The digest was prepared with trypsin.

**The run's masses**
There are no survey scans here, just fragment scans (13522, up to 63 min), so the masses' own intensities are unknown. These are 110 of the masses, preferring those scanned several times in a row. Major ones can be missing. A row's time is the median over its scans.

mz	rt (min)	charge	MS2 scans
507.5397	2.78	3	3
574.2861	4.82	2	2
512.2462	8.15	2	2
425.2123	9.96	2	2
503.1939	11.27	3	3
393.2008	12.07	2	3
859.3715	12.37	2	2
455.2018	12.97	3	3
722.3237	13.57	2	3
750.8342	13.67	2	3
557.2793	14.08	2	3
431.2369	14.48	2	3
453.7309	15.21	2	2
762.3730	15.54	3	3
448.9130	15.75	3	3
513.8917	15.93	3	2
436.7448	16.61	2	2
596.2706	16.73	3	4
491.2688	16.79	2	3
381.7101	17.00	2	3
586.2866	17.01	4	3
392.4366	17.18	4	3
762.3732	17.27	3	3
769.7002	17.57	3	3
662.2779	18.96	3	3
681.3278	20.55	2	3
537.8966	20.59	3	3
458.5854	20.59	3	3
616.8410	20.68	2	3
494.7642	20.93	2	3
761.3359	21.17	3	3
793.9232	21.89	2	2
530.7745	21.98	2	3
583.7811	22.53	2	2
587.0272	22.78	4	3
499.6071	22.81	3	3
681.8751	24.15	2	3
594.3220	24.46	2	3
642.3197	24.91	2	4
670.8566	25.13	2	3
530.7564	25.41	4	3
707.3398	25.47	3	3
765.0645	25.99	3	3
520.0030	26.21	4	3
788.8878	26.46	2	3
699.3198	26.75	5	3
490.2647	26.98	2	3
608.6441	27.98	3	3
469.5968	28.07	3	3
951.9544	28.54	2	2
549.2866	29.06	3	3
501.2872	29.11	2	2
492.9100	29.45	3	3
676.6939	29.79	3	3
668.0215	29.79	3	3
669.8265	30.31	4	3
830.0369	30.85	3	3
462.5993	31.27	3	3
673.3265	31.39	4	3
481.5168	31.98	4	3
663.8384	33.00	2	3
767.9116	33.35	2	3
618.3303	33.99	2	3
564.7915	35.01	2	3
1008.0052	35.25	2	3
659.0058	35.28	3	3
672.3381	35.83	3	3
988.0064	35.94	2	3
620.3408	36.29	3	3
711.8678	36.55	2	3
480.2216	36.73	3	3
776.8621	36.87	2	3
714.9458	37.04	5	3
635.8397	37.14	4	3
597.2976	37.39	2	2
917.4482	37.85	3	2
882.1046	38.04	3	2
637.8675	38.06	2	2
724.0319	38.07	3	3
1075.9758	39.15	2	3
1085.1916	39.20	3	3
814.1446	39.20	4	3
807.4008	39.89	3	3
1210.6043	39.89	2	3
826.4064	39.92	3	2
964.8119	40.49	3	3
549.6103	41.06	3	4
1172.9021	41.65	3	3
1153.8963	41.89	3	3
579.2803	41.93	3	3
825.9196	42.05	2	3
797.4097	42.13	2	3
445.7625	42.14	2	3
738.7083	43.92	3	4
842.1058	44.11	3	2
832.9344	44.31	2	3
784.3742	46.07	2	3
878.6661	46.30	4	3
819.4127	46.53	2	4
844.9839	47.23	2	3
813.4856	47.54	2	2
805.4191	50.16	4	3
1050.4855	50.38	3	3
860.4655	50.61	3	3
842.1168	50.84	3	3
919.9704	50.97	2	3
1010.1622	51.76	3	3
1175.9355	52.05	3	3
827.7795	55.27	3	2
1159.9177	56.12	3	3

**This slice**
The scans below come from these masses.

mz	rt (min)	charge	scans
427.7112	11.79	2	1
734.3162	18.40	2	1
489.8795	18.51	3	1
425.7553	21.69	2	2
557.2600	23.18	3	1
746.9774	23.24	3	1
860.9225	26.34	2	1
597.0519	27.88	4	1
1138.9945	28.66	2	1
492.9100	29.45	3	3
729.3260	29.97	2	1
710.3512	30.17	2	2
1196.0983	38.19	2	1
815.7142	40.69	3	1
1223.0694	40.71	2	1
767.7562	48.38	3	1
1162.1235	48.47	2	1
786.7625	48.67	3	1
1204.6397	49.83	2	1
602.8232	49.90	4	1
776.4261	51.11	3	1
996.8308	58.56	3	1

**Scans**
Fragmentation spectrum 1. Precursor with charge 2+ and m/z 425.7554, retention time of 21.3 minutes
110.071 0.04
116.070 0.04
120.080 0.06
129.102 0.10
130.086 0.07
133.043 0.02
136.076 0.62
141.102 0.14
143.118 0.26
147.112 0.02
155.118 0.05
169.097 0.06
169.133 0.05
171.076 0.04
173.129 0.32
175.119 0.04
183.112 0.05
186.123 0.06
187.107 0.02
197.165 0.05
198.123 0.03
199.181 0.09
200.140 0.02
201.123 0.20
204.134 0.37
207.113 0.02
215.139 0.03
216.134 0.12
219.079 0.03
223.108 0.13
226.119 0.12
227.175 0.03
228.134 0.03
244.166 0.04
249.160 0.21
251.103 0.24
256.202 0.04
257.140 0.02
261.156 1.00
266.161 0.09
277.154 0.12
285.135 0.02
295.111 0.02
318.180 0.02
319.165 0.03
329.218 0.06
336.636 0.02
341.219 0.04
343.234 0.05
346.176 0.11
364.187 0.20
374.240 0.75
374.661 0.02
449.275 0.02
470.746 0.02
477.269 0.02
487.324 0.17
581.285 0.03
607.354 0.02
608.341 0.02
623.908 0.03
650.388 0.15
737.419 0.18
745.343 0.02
Peaks accounted for: y1 (147.112); y2 (261.156); y3 (374.240); y4 (487.324); y4++ (244.166); y5 (650.388); b2 (201.123); b3 (364.187); b4 (477.269); y1-H2O (129.102); y1-NH3 (130.086); b2-H2O (183.112); b3-H2O (346.176); a2 (173.129); a4 (449.275); int(LL-CO) (199.181); int(LN-CO) (200.140); int(LL) (227.175); int(LN) (228.134); int(LY-CO) (249.160); int(LY) (277.154); int(LLN) (341.219); Y immonium (136.076)
What it could be:
  SLYLLNK (confidence 0.45)
  SIYILNK (confidence 0.45)
Leucine and isoleucine cannot be told apart here.

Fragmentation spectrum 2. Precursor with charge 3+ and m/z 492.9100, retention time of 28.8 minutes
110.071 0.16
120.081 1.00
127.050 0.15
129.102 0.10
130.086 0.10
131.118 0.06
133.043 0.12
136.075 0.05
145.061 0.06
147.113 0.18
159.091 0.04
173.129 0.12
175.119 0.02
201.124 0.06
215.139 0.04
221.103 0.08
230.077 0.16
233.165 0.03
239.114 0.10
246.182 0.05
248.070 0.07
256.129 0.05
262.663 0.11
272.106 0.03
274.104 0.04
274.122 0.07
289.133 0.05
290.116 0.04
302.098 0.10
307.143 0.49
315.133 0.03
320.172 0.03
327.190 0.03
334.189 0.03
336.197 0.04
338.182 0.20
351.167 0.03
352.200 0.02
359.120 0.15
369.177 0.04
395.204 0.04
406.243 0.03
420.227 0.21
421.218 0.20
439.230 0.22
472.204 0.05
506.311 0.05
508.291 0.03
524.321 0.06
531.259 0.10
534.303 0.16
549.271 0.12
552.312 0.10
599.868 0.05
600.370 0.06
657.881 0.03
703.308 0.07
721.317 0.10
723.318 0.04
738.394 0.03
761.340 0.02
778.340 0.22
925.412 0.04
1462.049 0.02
Peaks accounted for: y1 (147.113); y2 (307.143); y3 (420.227); y4 (549.271); y5 (721.317); y6 (778.340); y7 (925.412); b2 (201.124); b3 (338.182); b4 (439.230); b5 (552.312); y1-H2O (129.102); y1-NH3 (130.086); y2-H2O (289.133); y2-NH3 (290.116); y4-H2O (531.259); y5-H2O (703.308); b3-H2O (320.172); b4-H2O (421.218); b5-H2O (534.303); b7-H2O (738.394); a2 (173.129); a5 (524.321); int(TL) (215.139); int(HT-H2O) (221.103); int(GD[+57.0215]) (230.077); int(HT) (239.114); int(D[+57.0215]E-CO) (274.104); int(LC[+57.0215]) (274.122); int(D[+57.0215]E) (302.098); int(LHT-H2O) (334.189); int(LHT) (352.200); int(GD[+57.0215]E) (359.120); int(GD[+57.0215]EL) (472.204); H immonium (110.071); F immonium (120.081); C(cam) immonium (133.043)
What it could be:
  SLHTLFGD[+57.0215]ELC[+57.0215]K (confidence 0.75)

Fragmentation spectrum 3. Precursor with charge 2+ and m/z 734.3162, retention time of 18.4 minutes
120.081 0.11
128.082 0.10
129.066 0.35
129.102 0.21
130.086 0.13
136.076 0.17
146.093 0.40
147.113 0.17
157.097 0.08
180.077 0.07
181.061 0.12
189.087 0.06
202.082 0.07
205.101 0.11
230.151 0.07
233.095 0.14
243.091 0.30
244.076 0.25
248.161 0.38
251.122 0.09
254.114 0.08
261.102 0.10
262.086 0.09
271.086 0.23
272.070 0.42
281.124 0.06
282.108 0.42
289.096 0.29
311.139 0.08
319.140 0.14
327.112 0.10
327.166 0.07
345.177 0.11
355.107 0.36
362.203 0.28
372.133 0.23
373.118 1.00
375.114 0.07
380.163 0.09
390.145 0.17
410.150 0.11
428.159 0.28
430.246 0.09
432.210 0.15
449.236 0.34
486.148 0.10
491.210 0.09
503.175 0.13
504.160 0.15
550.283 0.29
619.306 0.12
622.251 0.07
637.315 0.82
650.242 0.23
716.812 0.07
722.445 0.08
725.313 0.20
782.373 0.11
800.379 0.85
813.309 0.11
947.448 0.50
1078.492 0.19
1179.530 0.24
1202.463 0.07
Peaks accounted for: y1 (147.113); y2 (248.161); y3 (362.203); y4 (449.236); y5 (550.283); y6 (637.315); y7 (800.379); y8 (947.448); y9 (1078.492); y10 (1179.530); b2 (289.096); b3 (390.145); y1-H2O (129.102); y1-NH3 (130.086); y2-H2O (230.151); y3-NH3 (345.177); y4-NH3 (432.210); y6-H2O (619.306); y7-H2O (782.373); b2-H2O (271.086); b2-NH3 (272.070); b3-H2O (372.133); b3-NH3 (373.118); b4-H2O (503.175); b4-NH3 (504.160); b5-H2O (650.242); b6-H2O (813.309); b10-H2O (1202.463); a2 (261.102); prec-H2O++ (725.313); int(ST) (189.087); int(SN) (202.082); int(TM-CO) (205.101); int(TM) (233.095); int(C[+57.0215]T-H2O) (244.076); int(C[+57.0215]T) (262.086); int(FY) (311.139); int(TMF) (380.163); F immonium (120.081); Y immonium (136.076)
What it could be:
  QC[+57.0215]TMFYSTSNTK (confidence 0.99)

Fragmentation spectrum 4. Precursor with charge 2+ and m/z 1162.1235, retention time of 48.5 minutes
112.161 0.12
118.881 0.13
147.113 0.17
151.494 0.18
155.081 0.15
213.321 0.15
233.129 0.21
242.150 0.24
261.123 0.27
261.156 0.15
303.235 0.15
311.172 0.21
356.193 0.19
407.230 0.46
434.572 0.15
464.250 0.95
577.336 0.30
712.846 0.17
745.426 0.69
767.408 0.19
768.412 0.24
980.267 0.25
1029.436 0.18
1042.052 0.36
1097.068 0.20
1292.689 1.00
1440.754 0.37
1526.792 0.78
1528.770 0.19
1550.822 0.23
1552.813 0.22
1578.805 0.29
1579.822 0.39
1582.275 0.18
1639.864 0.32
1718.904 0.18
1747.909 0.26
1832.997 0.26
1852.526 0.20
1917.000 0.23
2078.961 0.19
Peaks accounted for: y1 (147.113); y3 (407.230); y4 (464.250); y5 (577.336); y7 (745.426); y12 (1292.689); y14 (1526.792); y15 (1639.864); b2 (242.150); b4 (356.193); b15 (1578.805); b19 (1917.000); y21-NH3++ (1097.068); a15 (1550.822); int(GP) (155.081); int(PY-CO) (233.129); int(PY) (261.123); b15 isotope (1579.822)
What it could be:
  LQGGLSQLSFPLSVEPALGPYK, carrying a sodium ion in place of a proton (+21.982 Da) at an undetermined site (confidence 0.40)

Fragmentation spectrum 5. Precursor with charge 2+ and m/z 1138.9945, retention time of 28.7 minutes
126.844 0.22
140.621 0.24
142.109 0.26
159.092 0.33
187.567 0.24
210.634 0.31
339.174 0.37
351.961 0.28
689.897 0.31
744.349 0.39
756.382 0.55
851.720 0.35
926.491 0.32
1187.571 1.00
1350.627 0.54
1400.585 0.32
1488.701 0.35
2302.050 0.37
Peaks accounted for: y6 (756.382); y8 (926.491); y10 (1187.571); y11 (1350.627); y12++ (744.349); W immonium (159.092)
What it could be:
  SSWQEGDHYTC[+57.0215]AVMHEALR (confidence 0.90)

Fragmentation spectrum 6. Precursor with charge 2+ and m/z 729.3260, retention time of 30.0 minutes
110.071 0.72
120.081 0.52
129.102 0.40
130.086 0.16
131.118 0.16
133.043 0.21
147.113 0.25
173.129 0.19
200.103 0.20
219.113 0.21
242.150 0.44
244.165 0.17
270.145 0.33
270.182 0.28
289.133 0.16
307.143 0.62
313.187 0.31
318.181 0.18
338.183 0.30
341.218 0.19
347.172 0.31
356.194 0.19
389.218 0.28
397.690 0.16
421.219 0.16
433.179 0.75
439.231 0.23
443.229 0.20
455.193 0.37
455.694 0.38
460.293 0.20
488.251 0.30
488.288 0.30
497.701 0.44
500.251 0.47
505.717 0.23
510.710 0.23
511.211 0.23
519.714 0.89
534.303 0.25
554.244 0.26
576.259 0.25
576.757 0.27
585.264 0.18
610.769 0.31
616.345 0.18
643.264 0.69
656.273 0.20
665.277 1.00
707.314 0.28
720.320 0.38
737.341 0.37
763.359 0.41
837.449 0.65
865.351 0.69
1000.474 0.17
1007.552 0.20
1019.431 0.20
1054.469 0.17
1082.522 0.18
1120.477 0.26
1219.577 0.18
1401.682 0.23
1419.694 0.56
Peaks accounted for: nothing assigned
What it could be: unidentified

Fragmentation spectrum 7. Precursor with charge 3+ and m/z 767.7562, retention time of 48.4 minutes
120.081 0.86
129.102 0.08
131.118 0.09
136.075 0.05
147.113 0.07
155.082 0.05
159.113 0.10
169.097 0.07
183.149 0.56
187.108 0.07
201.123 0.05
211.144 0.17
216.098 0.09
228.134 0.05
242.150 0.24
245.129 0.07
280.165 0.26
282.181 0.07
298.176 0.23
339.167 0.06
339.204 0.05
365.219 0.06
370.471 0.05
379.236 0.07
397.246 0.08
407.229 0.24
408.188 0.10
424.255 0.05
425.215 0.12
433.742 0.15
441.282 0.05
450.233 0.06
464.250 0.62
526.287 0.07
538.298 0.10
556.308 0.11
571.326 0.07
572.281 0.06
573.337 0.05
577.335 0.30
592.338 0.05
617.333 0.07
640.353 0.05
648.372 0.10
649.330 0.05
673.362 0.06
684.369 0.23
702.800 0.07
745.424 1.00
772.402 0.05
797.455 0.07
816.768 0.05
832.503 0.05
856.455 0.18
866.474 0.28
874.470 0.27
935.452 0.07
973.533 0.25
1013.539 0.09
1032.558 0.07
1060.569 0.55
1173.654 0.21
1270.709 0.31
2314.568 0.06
Peaks accounted for: y1 (147.113); y3 (407.229); y4 (464.250); y5 (577.335); y6 (648.372); y7 (745.424); y8 (874.470); y9 (973.533); y10 (1060.569); y11 (1173.654); y12 (1270.709); b2 (242.150); b6 (556.308); b7 (684.369); b8 (797.455); y1-H2O (129.102); y8-H2O (856.455); b4-NH3 (339.167); b6-H2O (538.298); b9-H2O (866.474); b10-H2O (1013.539); int(GP) (155.082); int(SV-CO) (159.113); int(PA) (169.097); int(PL-CO) (183.149); int(SV) (187.108); int(LS) (201.123); int(PL) (211.144); int(SQ) (216.098); int(GGL) (228.134); int(FP) (245.129); int(PLS-H2O) (280.165); int(PAL) (282.181); int(PLS) (298.176); int(PALG) (339.204); int(PLSV) (397.246); int(PLSVE) (526.287); F immonium (120.081); Y immonium (136.075)
What it could be:
  LQGGLSQLSFPLSVEPALGPYK (confidence 0.98)

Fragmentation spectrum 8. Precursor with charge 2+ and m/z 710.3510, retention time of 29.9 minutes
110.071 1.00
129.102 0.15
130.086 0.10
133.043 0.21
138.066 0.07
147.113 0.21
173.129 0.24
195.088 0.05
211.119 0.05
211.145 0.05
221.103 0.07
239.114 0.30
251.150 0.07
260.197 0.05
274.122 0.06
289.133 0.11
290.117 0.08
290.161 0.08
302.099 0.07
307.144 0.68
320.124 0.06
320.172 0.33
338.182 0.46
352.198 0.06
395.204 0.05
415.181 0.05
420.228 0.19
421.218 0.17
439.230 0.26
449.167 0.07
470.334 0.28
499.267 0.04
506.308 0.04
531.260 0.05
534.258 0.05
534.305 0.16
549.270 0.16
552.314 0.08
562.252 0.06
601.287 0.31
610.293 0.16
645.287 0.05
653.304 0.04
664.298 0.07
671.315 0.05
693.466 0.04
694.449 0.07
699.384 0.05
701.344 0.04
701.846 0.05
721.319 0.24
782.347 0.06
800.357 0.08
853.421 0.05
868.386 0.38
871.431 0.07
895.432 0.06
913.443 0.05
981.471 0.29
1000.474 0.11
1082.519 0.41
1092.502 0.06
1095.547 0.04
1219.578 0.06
Peaks accounted for: y1 (147.113); y2 (307.144); y3 (420.228); y4 (549.270); y5 (664.298); y6 (721.319); y7 (868.386); y8 (981.471); y9 (1082.519); y10 (1219.578); y10++ (610.293); b3 (338.182); b4 (439.230); b5 (552.314); b6 (699.384); b8 (871.431); b9 (1000.474); y1-H2O (129.102); y1-NH3 (130.086); y2-H2O (289.133); y2-NH3 (290.117); y4-H2O (531.260); y10-H2O++ (601.287); b3-H2O (320.172); b4-H2O (421.218); b5-H2O (534.305); b8-H2O (853.421); b10-H2O (1095.547); a2 (173.129); prec-H2O++ (701.344); int(HT-CO) (211.119); int(HT-H2O) (221.103); int(HT) (239.114); int(LH) (251.150); int(LC[+57.0215]) (274.122); int(GDE) (302.099); int(FGD) (320.124); int(LHT) (352.198); int(GDEL) (415.181); int(FGDE) (449.167); int(HTLF) (499.267); H immonium (110.071); C(cam) immonium (133.043); prec-H2O++ isotope (701.846)
What it could be:
  SLHTLFGDELC[+57.0215]K (confidence 0.99)

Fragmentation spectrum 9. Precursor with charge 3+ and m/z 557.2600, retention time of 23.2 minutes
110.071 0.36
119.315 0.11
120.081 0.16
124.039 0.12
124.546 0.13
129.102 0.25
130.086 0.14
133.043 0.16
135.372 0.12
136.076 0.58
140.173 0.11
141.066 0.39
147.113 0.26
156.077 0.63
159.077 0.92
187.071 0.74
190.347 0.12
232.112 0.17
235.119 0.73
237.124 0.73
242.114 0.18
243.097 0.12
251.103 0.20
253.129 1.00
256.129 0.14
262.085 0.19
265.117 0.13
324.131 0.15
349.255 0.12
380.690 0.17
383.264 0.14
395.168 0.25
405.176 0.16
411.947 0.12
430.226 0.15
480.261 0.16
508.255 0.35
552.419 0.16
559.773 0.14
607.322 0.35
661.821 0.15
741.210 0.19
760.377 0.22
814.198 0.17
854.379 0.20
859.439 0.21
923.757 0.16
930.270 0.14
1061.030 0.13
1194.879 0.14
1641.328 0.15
Peaks accounted for: y1 (156.077); y2 (253.129); y7 (760.377); y7++ (380.690); y8 (859.439); y8++ (430.226); y10++ (559.773); b2 (187.071); y2-H2O (235.119); a2 (159.077); int(GHE) (324.131); int(GHEA) (395.168); H immonium (110.071); C(cam) immonium (133.043); Y immonium (136.076)
What it could be:
  GETYTC[+57.0215]VVGHEALPH (confidence 0.90)

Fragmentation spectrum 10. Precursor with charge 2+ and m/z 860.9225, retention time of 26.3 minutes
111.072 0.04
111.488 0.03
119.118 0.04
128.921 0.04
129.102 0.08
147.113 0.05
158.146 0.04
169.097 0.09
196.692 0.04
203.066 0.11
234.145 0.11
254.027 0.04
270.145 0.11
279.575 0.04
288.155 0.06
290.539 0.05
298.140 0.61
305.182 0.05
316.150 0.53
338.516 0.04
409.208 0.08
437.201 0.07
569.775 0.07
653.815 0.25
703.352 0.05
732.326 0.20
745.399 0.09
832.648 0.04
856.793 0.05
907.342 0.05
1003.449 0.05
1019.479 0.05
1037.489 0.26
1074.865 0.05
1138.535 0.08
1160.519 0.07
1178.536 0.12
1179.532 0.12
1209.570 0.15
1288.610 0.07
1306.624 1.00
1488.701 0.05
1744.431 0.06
Peaks accounted for: y1 (147.113); y2 (234.145); y3 (305.182); y9 (1037.489); y10 (1138.535); y10++ (569.775); y11 (1209.570); y12 (1306.624); y12++ (653.815); y13++ (703.352); b2 (203.066); b3 (316.150); y1-H2O (129.102); y9-H2O (1019.479); y12-H2O (1288.610); b3-H2O (298.140); a3 (288.155); int(PA) (169.097); int(PAT) (270.145)
What it could be:
  DSLVPATPENIQEASK plus a sodium ion in place of a proton (+21.982 Da), site not determined (confidence 0.90)

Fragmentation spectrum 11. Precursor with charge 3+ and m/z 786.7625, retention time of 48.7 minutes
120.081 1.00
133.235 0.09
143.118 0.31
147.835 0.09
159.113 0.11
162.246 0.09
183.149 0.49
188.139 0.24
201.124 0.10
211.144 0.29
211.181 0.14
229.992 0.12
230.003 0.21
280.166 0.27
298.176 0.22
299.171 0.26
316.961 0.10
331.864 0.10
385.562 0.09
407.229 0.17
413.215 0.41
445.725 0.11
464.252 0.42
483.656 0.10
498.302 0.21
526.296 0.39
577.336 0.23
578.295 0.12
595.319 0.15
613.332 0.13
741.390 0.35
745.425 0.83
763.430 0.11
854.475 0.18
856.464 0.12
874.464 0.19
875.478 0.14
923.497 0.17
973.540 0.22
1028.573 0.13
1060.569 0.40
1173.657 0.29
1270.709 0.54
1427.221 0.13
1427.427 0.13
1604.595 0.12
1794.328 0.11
Against scan 7, the neutral mass is about 57.02 Da heavier. The peaks in common include that scan's y4, y5, y7, y8, y9, y10, y11 and y12. Moved by the same mass: scan 7's b2 to 299.171, b6 to 613.332, b7 to 741.390, b8 to 854.475.
Peaks accounted for: y3 (407.229); y4 (464.252); y5 (577.336); y7 (745.425); y8 (874.464); y9 (973.540); y10 (1060.569); y11 (1173.657); y12 (1270.709); b2 (299.171); b4 (413.215); b5 (526.296); b6 (613.332); b7 (741.390); b8 (854.475); y8-H2O (856.464); b6-H2O (595.319); b9-H2O (923.497); a1 (143.118); a5 (498.302); int(PL-CO) (183.149); int(LS) (201.124); int(PL) (211.144); int(PLS-H2O) (280.166); int(PLS) (298.176); F immonium (120.081)
What it could be:
  [+57.0215]-LQGGLSQLSFPLSVEPALGPYK (confidence 0.75)

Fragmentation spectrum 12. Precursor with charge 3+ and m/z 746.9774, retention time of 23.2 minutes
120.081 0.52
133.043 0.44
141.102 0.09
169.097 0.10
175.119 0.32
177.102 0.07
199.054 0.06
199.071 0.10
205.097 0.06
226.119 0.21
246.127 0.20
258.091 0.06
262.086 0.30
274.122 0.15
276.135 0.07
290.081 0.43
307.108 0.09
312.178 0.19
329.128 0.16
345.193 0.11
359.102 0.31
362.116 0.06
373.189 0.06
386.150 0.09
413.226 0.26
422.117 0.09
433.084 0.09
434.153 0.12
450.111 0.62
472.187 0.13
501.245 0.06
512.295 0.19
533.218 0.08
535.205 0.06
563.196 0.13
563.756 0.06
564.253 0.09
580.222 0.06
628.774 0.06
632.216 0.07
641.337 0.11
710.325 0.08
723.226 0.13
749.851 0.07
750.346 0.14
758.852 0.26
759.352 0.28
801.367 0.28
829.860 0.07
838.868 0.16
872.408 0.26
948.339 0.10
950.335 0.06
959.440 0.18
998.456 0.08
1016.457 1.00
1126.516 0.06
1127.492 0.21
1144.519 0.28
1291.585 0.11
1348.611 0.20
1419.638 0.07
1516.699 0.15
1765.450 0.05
Peaks accounted for: y1 (175.119); y2 (312.178); y3 (413.226); y4 (512.295); y5 (641.337); y6 (801.367); y7 (872.408); y8 (959.440); y9 (1016.457); y10 (1144.519); y11 (1291.585); y12 (1348.611); y13 (1419.638); y13++ (710.325); y14 (1516.699); y14++ (758.852); y15++ (838.868); b2 (290.081); b3 (450.111); b4 (563.196); b5 (723.226); b8 (948.339); y9-H2O (998.456); y10-H2O (1126.516); y10-NH3 (1127.492); y10-H2O++ (563.756); y10-NH3++ (564.253); y14-H2O++ (749.851); y14-NH3++ (750.346); y15-H2O++ (829.860); a1 (133.043); a2 (262.086); a3 (422.117); a4 (535.205); int(PA-CO) (141.102); int(PA) (169.097); int(GF-CO) (177.102); int(GF) (205.097); int(PAG) (226.119); int(C[+57.0215]I-CO) (246.127); int(C[+57.0215]P) (258.091); int(C[+57.0215]I) (274.122); int(FQ) (276.135); int(C[+57.0215]PA) (329.128); int(PAGF) (373.189); int(C[+57.0215]PAG) (386.150); int(C[+57.0215]IC[+57.0215]) (434.153); int(PAGFQ) (501.245); F immonium (120.081); y14++ isotope (759.352)
What it could be:
  C[+57.0215]EC[+57.0215]IC[+57.0215]PAGFQGSAC[+57.0215]EVTHR (confidence 0.99)

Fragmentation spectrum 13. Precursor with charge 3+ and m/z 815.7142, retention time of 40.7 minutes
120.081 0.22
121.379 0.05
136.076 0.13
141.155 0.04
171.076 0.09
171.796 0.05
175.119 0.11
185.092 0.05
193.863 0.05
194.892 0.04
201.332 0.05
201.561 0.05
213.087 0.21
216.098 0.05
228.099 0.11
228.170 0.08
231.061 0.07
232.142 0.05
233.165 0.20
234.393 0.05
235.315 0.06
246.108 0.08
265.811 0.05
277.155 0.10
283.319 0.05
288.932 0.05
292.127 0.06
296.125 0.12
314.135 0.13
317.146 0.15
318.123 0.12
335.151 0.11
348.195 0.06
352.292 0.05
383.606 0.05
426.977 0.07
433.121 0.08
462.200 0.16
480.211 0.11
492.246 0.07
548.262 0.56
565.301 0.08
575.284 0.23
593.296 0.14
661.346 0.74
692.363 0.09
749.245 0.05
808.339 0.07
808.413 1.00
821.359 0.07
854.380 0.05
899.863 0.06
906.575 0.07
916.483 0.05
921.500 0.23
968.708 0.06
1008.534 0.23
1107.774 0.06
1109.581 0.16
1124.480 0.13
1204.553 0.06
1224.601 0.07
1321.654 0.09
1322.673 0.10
Peaks accounted for: y1 (175.119); y2 (335.151); y4 (548.262); y5 (661.346); y6 (808.413); y7 (921.500); y8 (1008.534); y9 (1109.581); y10 (1224.601); y11 (1321.654); b3 (246.108); b4 (317.146); b5 (480.211); b6 (593.296); b7 (692.363); b11 (1124.480); y2-NH3 (318.123); b2-H2O (171.076); b3-H2O (228.099); b5-H2O (462.200); b6-H2O (575.284); a6 (565.301); int(DP-CO) (185.092); int(DP) (213.087); int(SGA) (216.098); int(DD) (231.061); int(YL) (277.155); int(PDT-H2O) (296.125); int(PDT) (314.135); int(AYL) (348.195); int(DDSD) (433.121); F immonium (120.081); Y immonium (136.076)
What it could be:
  TSGAYLVDDSDPDTSLFINVC[+57.0215]R (confidence 0.99)

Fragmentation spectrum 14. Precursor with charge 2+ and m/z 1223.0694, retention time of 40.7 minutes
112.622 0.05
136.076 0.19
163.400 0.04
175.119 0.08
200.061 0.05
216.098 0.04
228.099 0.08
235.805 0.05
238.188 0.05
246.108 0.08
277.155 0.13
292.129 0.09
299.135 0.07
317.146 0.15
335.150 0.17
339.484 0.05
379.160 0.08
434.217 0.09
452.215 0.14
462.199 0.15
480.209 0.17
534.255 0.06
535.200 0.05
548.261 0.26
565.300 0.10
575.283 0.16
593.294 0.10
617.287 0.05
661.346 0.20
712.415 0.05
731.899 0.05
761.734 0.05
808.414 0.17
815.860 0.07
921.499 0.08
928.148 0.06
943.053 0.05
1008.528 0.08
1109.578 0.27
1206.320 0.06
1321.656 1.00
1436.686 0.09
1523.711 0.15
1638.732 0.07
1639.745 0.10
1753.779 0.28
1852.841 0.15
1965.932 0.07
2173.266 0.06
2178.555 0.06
The same neutral mass as scan 13, at another charge and at about the same time. The peaks in common include scan 13's y2, y4, y5, y6, y7, y8, y9 and y11.
Peaks accounted for: y1 (175.119); y2 (335.150); y3 (434.217); y4 (548.261); y5 (661.346); y6 (808.414); y7 (921.499); y8 (1008.528); y9 (1109.578); y11 (1321.656); y12 (1436.686); y13 (1523.711); y14 (1638.732); y15 (1753.779); y16 (1852.841); y17 (1965.932); b3 (246.108); b4 (317.146); b5 (480.209); b6 (593.294); b3-H2O (228.099); b4-H2O (299.135); b5-H2O (462.199); b6-H2O (575.283); a5 (452.215); a6 (565.300); int(SGA) (216.098); int(YL) (277.155); int(GAY) (292.129); int(SGAY) (379.160); Y immonium (136.076); y14 isotope (1639.745)
What it could be:
  TSGAYLVDDSDPDTSLFINVC[+57.0215]R (confidence 0.99)

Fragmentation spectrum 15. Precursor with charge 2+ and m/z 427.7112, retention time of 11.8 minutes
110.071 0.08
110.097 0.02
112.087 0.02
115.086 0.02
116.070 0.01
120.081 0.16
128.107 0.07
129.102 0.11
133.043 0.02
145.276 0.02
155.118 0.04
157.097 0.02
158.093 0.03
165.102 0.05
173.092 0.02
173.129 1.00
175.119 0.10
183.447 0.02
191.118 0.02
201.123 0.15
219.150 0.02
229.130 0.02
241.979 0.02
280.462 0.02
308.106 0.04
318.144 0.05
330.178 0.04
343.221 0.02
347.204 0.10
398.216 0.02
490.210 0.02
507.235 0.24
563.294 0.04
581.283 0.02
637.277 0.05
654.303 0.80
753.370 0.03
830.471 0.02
Peaks accounted for: y1 (175.119); y3 (347.204); y4 (507.235); y5 (654.303); y6 (753.370); b2 (201.123); y1-NH3 (158.093); y2-NH3 (229.130); y5-NH3 (637.277); b3-H2O (330.178); b4-H2O (490.210); a2 (173.129); int(TA) (173.092); int(FC[+57.0215]) (308.106); R-NH3 immonium (112.087); F immonium (120.081); C(cam) immonium (133.043)
What it could be:
  TVFC[+57.0215]TAR (confidence 0.99)

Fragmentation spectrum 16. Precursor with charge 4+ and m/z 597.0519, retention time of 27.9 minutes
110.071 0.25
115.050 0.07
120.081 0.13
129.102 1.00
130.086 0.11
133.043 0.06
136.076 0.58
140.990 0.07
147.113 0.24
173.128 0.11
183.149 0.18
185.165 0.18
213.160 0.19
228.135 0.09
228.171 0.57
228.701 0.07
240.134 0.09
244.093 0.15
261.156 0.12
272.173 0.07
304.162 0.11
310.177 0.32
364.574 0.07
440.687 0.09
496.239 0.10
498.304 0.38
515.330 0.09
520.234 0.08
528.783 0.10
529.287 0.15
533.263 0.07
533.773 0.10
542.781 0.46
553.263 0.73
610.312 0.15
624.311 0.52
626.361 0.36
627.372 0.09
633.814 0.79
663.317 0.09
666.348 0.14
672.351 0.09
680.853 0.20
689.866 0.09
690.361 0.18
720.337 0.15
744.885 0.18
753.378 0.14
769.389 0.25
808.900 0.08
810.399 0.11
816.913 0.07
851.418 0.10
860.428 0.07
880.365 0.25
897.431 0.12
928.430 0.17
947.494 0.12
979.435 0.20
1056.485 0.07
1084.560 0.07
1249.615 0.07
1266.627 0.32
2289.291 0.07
Peaks accounted for: y1 (147.113); y2 (310.177); y4 (496.239); y5 (553.263); y6 (666.348); y7 (753.378); y8 (810.399); y9 (897.431); b4 (498.304); b5 (626.361); b8 (947.494); b9 (1084.560); b9++ (542.781); b10++ (624.311); b11++ (680.853); b12++ (744.885); b14++ (816.913); b15++ (860.428); y1-H2O (129.102); y1-NH3 (130.086); b9-H2O++ (533.773); b15-H2O++ (851.418); int(GG) (115.050); int(LGG) (228.135); int(DQ) (244.093); H immonium (110.071); Y immonium (136.076)
What it could be:
  RLIDQYGTHYLQSGSLGGEYK (confidence 0.99)

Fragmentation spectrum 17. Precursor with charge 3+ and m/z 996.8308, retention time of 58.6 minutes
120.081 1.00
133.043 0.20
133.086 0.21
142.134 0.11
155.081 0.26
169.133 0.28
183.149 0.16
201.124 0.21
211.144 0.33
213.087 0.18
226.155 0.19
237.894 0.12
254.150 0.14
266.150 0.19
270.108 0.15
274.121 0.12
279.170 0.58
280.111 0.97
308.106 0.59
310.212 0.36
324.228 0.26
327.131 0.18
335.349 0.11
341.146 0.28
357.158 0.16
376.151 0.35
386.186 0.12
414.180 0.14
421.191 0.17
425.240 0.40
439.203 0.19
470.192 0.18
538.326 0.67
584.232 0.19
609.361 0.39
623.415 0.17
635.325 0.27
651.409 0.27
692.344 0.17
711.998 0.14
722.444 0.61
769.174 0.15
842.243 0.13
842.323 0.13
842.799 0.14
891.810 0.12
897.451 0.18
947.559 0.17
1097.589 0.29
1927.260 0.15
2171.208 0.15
Peaks accounted for: y2 (279.170); y3 (439.203); y5 (635.325); y6 (692.344); b2 (211.144); b3 (324.228); b5 (538.326); b6 (651.409); b7 (722.444); b10 (1097.589); y3-H2O (421.191); a2 (183.149); a6 (623.415); int(GPV) (254.150); int(GPD) (270.108); int(PIV) (310.212); int(GGPD) (327.131); int(PDQ) (341.146); int(PVC[+57.0215]) (357.158); int(PYD) (376.151); int(GPVC[+57.0215]) (414.180); int(PIVD) (425.240); int(PDQE) (470.192); int(PIVDIA) (609.361); F immonium (120.081); C(cam) immonium (133.043)
What it could be:
  LPIVDIAPYDIGGPDQEFGADIGPVC[+57.0215]FL (confidence 0.90)

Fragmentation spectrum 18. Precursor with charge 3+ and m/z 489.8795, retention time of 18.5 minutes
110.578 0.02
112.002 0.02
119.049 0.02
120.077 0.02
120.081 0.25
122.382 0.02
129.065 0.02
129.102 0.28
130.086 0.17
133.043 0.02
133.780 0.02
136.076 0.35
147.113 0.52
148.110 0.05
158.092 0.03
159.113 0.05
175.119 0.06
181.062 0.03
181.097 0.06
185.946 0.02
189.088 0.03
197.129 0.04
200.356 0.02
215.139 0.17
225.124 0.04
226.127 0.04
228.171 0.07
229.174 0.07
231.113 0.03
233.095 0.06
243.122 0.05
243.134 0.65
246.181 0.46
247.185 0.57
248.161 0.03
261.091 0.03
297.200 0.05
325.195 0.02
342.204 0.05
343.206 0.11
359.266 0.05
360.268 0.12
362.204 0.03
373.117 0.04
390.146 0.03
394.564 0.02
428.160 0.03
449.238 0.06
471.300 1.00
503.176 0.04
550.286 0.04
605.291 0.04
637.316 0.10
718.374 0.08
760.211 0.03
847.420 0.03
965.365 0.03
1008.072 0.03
The same neutral mass as scan 3, in a different charge state and at about the same time. Recurring here: scan 3's b3, y1, y2, y3, y4, y5 and y6.
Peaks accounted for: y1 (147.113); y2 (248.161); y3 (362.204); y4 (449.238); y4++ (225.124); y5 (550.286); y6 (637.316); b3 (390.146); y1-H2O (129.102); y1-NH3 (130.086); b3-NH3 (373.117); b4-H2O (503.176); F immonium (120.081); C(cam) immonium (133.043); Y immonium (136.076)
What it could be:
  QC[+57.0215]TMFYSTSNTK (confidence 0.99)

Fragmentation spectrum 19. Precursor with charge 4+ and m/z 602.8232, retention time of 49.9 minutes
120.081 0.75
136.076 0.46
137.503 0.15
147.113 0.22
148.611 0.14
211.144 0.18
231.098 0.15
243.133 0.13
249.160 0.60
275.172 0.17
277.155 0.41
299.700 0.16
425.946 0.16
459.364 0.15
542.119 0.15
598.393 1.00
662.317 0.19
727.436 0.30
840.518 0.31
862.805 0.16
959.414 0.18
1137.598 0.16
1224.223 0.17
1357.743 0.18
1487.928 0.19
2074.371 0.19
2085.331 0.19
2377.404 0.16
Peaks accounted for: y1 (147.113); y2 (275.172); y5 (598.393); y5++ (299.700); y6 (727.436); y7 (840.518); b2 (277.155); a2 (249.160); int(PL) (211.144); int(IE) (243.133); F immonium (120.081); Y immonium (136.076)
What it could be:
  YIVGATDFASQLSSQIEPLIQK (confidence 0.90)

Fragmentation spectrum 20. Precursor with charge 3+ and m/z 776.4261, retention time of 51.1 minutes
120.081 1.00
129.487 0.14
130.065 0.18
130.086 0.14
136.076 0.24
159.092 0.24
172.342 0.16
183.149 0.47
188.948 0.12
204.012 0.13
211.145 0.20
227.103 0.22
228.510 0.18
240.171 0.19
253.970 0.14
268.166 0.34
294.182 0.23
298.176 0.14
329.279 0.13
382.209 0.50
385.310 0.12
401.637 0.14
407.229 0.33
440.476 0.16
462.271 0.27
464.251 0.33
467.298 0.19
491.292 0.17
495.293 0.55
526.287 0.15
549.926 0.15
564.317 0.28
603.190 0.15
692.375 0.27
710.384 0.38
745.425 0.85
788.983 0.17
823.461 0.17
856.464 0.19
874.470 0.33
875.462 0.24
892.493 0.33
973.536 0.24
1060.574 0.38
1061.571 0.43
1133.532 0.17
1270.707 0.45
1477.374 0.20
Against scan 7, the neutral mass is about 26.01 Da heavier. Recurring here: that scan's y3, y4, y7, y8, y9, y10 and y12. Moved by the same mass: that scan's b2 to 268.166, b7 to 710.384, b8 to 823.461.
Peaks accounted for: y3 (407.229); y4 (464.251); y7 (745.425); y8 (874.470); y9 (973.536); y10 (1060.574); y12 (1270.707); b2 (268.166); b4 (382.209); b5 (495.293); b7 (710.384); b8 (823.461); y1-NH3 (130.086); y8-H2O (856.464); b6-H2O (564.317); b7-H2O (692.375); b9-H2O (892.493); a2 (240.171); a5 (467.298); int(PL-CO) (183.149); int(PL) (211.145); int(EP) (227.103); int(PLS) (298.176); int(PLSVE) (526.287); F immonium (120.081); Y immonium (136.076); y10 isotope (1061.571)
What it could be:
  [+26.0157]-LQGGLSQLSFPLSVEPALGPYK (confidence 0.90)

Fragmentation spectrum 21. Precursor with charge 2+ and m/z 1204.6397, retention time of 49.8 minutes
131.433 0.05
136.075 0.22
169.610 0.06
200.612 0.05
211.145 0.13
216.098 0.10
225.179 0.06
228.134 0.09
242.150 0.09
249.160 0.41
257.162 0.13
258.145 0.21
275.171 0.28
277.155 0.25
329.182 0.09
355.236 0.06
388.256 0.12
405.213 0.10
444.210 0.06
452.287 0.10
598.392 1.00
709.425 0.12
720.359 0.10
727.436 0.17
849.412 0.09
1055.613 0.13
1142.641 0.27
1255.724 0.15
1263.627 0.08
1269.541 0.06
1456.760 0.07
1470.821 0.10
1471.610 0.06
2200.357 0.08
The same neutral mass as scan 19, at another charge and at about the same time. Shared peaks include that scan's b2, y2, y5 and y6.
Peaks accounted for: y2 (275.171); y3 (388.256); y5 (598.392); y6 (727.436); y9 (1055.613); y10 (1142.641); y11 (1255.724); y13 (1470.821); b2 (277.155); b7 (720.359); y2-H2O (257.162); y2-NH3 (258.145); y6-H2O (709.425); b8-H2O (849.412); a2 (249.160); int(PL) (211.145); int(SQ) (216.098); int(VGA) (228.134); int(QL) (242.150); int(SQL) (329.182); int(LIQ) (355.236); int(PLIQ) (452.287); Y immonium (136.075)
What it could be:
  YIVGATDFASQLSSQIEPLIQK (confidence 0.90)

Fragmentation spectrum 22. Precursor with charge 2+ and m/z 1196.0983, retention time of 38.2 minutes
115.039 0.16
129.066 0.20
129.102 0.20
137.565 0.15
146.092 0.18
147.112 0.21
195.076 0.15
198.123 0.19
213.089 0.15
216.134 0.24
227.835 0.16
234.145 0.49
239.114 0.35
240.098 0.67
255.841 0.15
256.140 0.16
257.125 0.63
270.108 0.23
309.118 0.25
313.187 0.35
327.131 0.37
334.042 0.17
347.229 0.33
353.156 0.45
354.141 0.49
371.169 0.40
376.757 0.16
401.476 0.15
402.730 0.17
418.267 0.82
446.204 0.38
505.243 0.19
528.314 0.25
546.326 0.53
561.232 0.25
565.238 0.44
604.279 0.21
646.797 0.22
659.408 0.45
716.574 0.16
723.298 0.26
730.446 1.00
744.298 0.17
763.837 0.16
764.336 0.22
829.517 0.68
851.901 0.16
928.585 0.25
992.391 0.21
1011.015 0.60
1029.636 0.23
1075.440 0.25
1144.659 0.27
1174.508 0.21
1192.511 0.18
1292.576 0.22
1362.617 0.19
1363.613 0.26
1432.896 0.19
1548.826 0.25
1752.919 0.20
Peaks accounted for: y1 (147.112); y2 (234.145); y3 (347.229); y4 (418.267); y5 (546.326); y6 (659.408); y7 (730.446); y8 (829.517); y9 (928.585); y10 (1029.636); y11 (1144.659); y15 (1548.826); y17 (1752.919); y20++ (1011.015); b2 (257.125); b3 (371.169); y1-H2O (129.102); y2-H2O (216.134); y5-H2O (528.314); b2-H2O (239.114); b2-NH3 (240.098); b3-H2O (353.156); b3-NH3 (354.141); b5-NH3 (565.238); int(ALQ) (313.187)
What it could be:
  QQNPNGGFSSTQ[+0.9840]DTVVALQALSK (confidence 0.55)
  QQNPN[+0.9840]GGFSSTQDTVVALQALSK (confidence 0.40)
The peaks do not settle the modification site.

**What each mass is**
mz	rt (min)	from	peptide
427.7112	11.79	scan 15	TVFC[+57.0215]TAR
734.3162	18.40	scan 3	QC[+57.0215]TMFYSTSNTK
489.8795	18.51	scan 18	QC[+57.0215]TMFYSTSNTK
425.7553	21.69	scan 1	SLYLLNK (I or L uncertain)
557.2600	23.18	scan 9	GETYTC[+57.0215]VVGHEALPH
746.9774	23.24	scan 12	C[+57.0215]EC[+57.0215]IC[+57.0215]PAGFQGSAC[+57.0215]EVTHR
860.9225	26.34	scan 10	DSLVPATPENIQEASK plus a sodium ion in place of a proton (+21.982 Da), site not determined
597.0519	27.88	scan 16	RLIDQYGTHYLQSGSLGGEYK
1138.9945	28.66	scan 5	SSWQEGDHYTC[+57.0215]AVMHEALR
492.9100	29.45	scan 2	SLHTLFGD[+57.0215]ELC[+57.0215]K (uncertain)
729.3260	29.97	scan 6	no label
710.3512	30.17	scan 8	SLHTLFGDELC[+57.0215]K
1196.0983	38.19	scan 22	QQNPNGGFSSTQ[+0.9840]DTVVALQALSK (site uncertain)
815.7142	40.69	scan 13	TSGAYLVDDSDPDTSLFINVC[+57.0215]R
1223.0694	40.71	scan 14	TSGAYLVDDSDPDTSLFINVC[+57.0215]R
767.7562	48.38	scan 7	LQGGLSQLSFPLSVEPALGPYK
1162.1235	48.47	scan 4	LQGGLSQLSFPLSVEPALGPYK plus a sodium ion in place of a proton (+21.982 Da), site not determined (only a guess)
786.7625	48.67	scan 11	[+57.0215]-LQGGLSQLSFPLSVEPALGPYK (uncertain)
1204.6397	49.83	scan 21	YIVGATDFASQLSSQIEPLIQK
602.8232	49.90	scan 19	YIVGATDFASQLSSQIEPLIQK
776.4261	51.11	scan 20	[+26.0157]-LQGGLSQLSFPLSVEPALGPYK
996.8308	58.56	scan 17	LPIVDIAPYDIGGPDQEFGADIGPVC[+57.0215]FL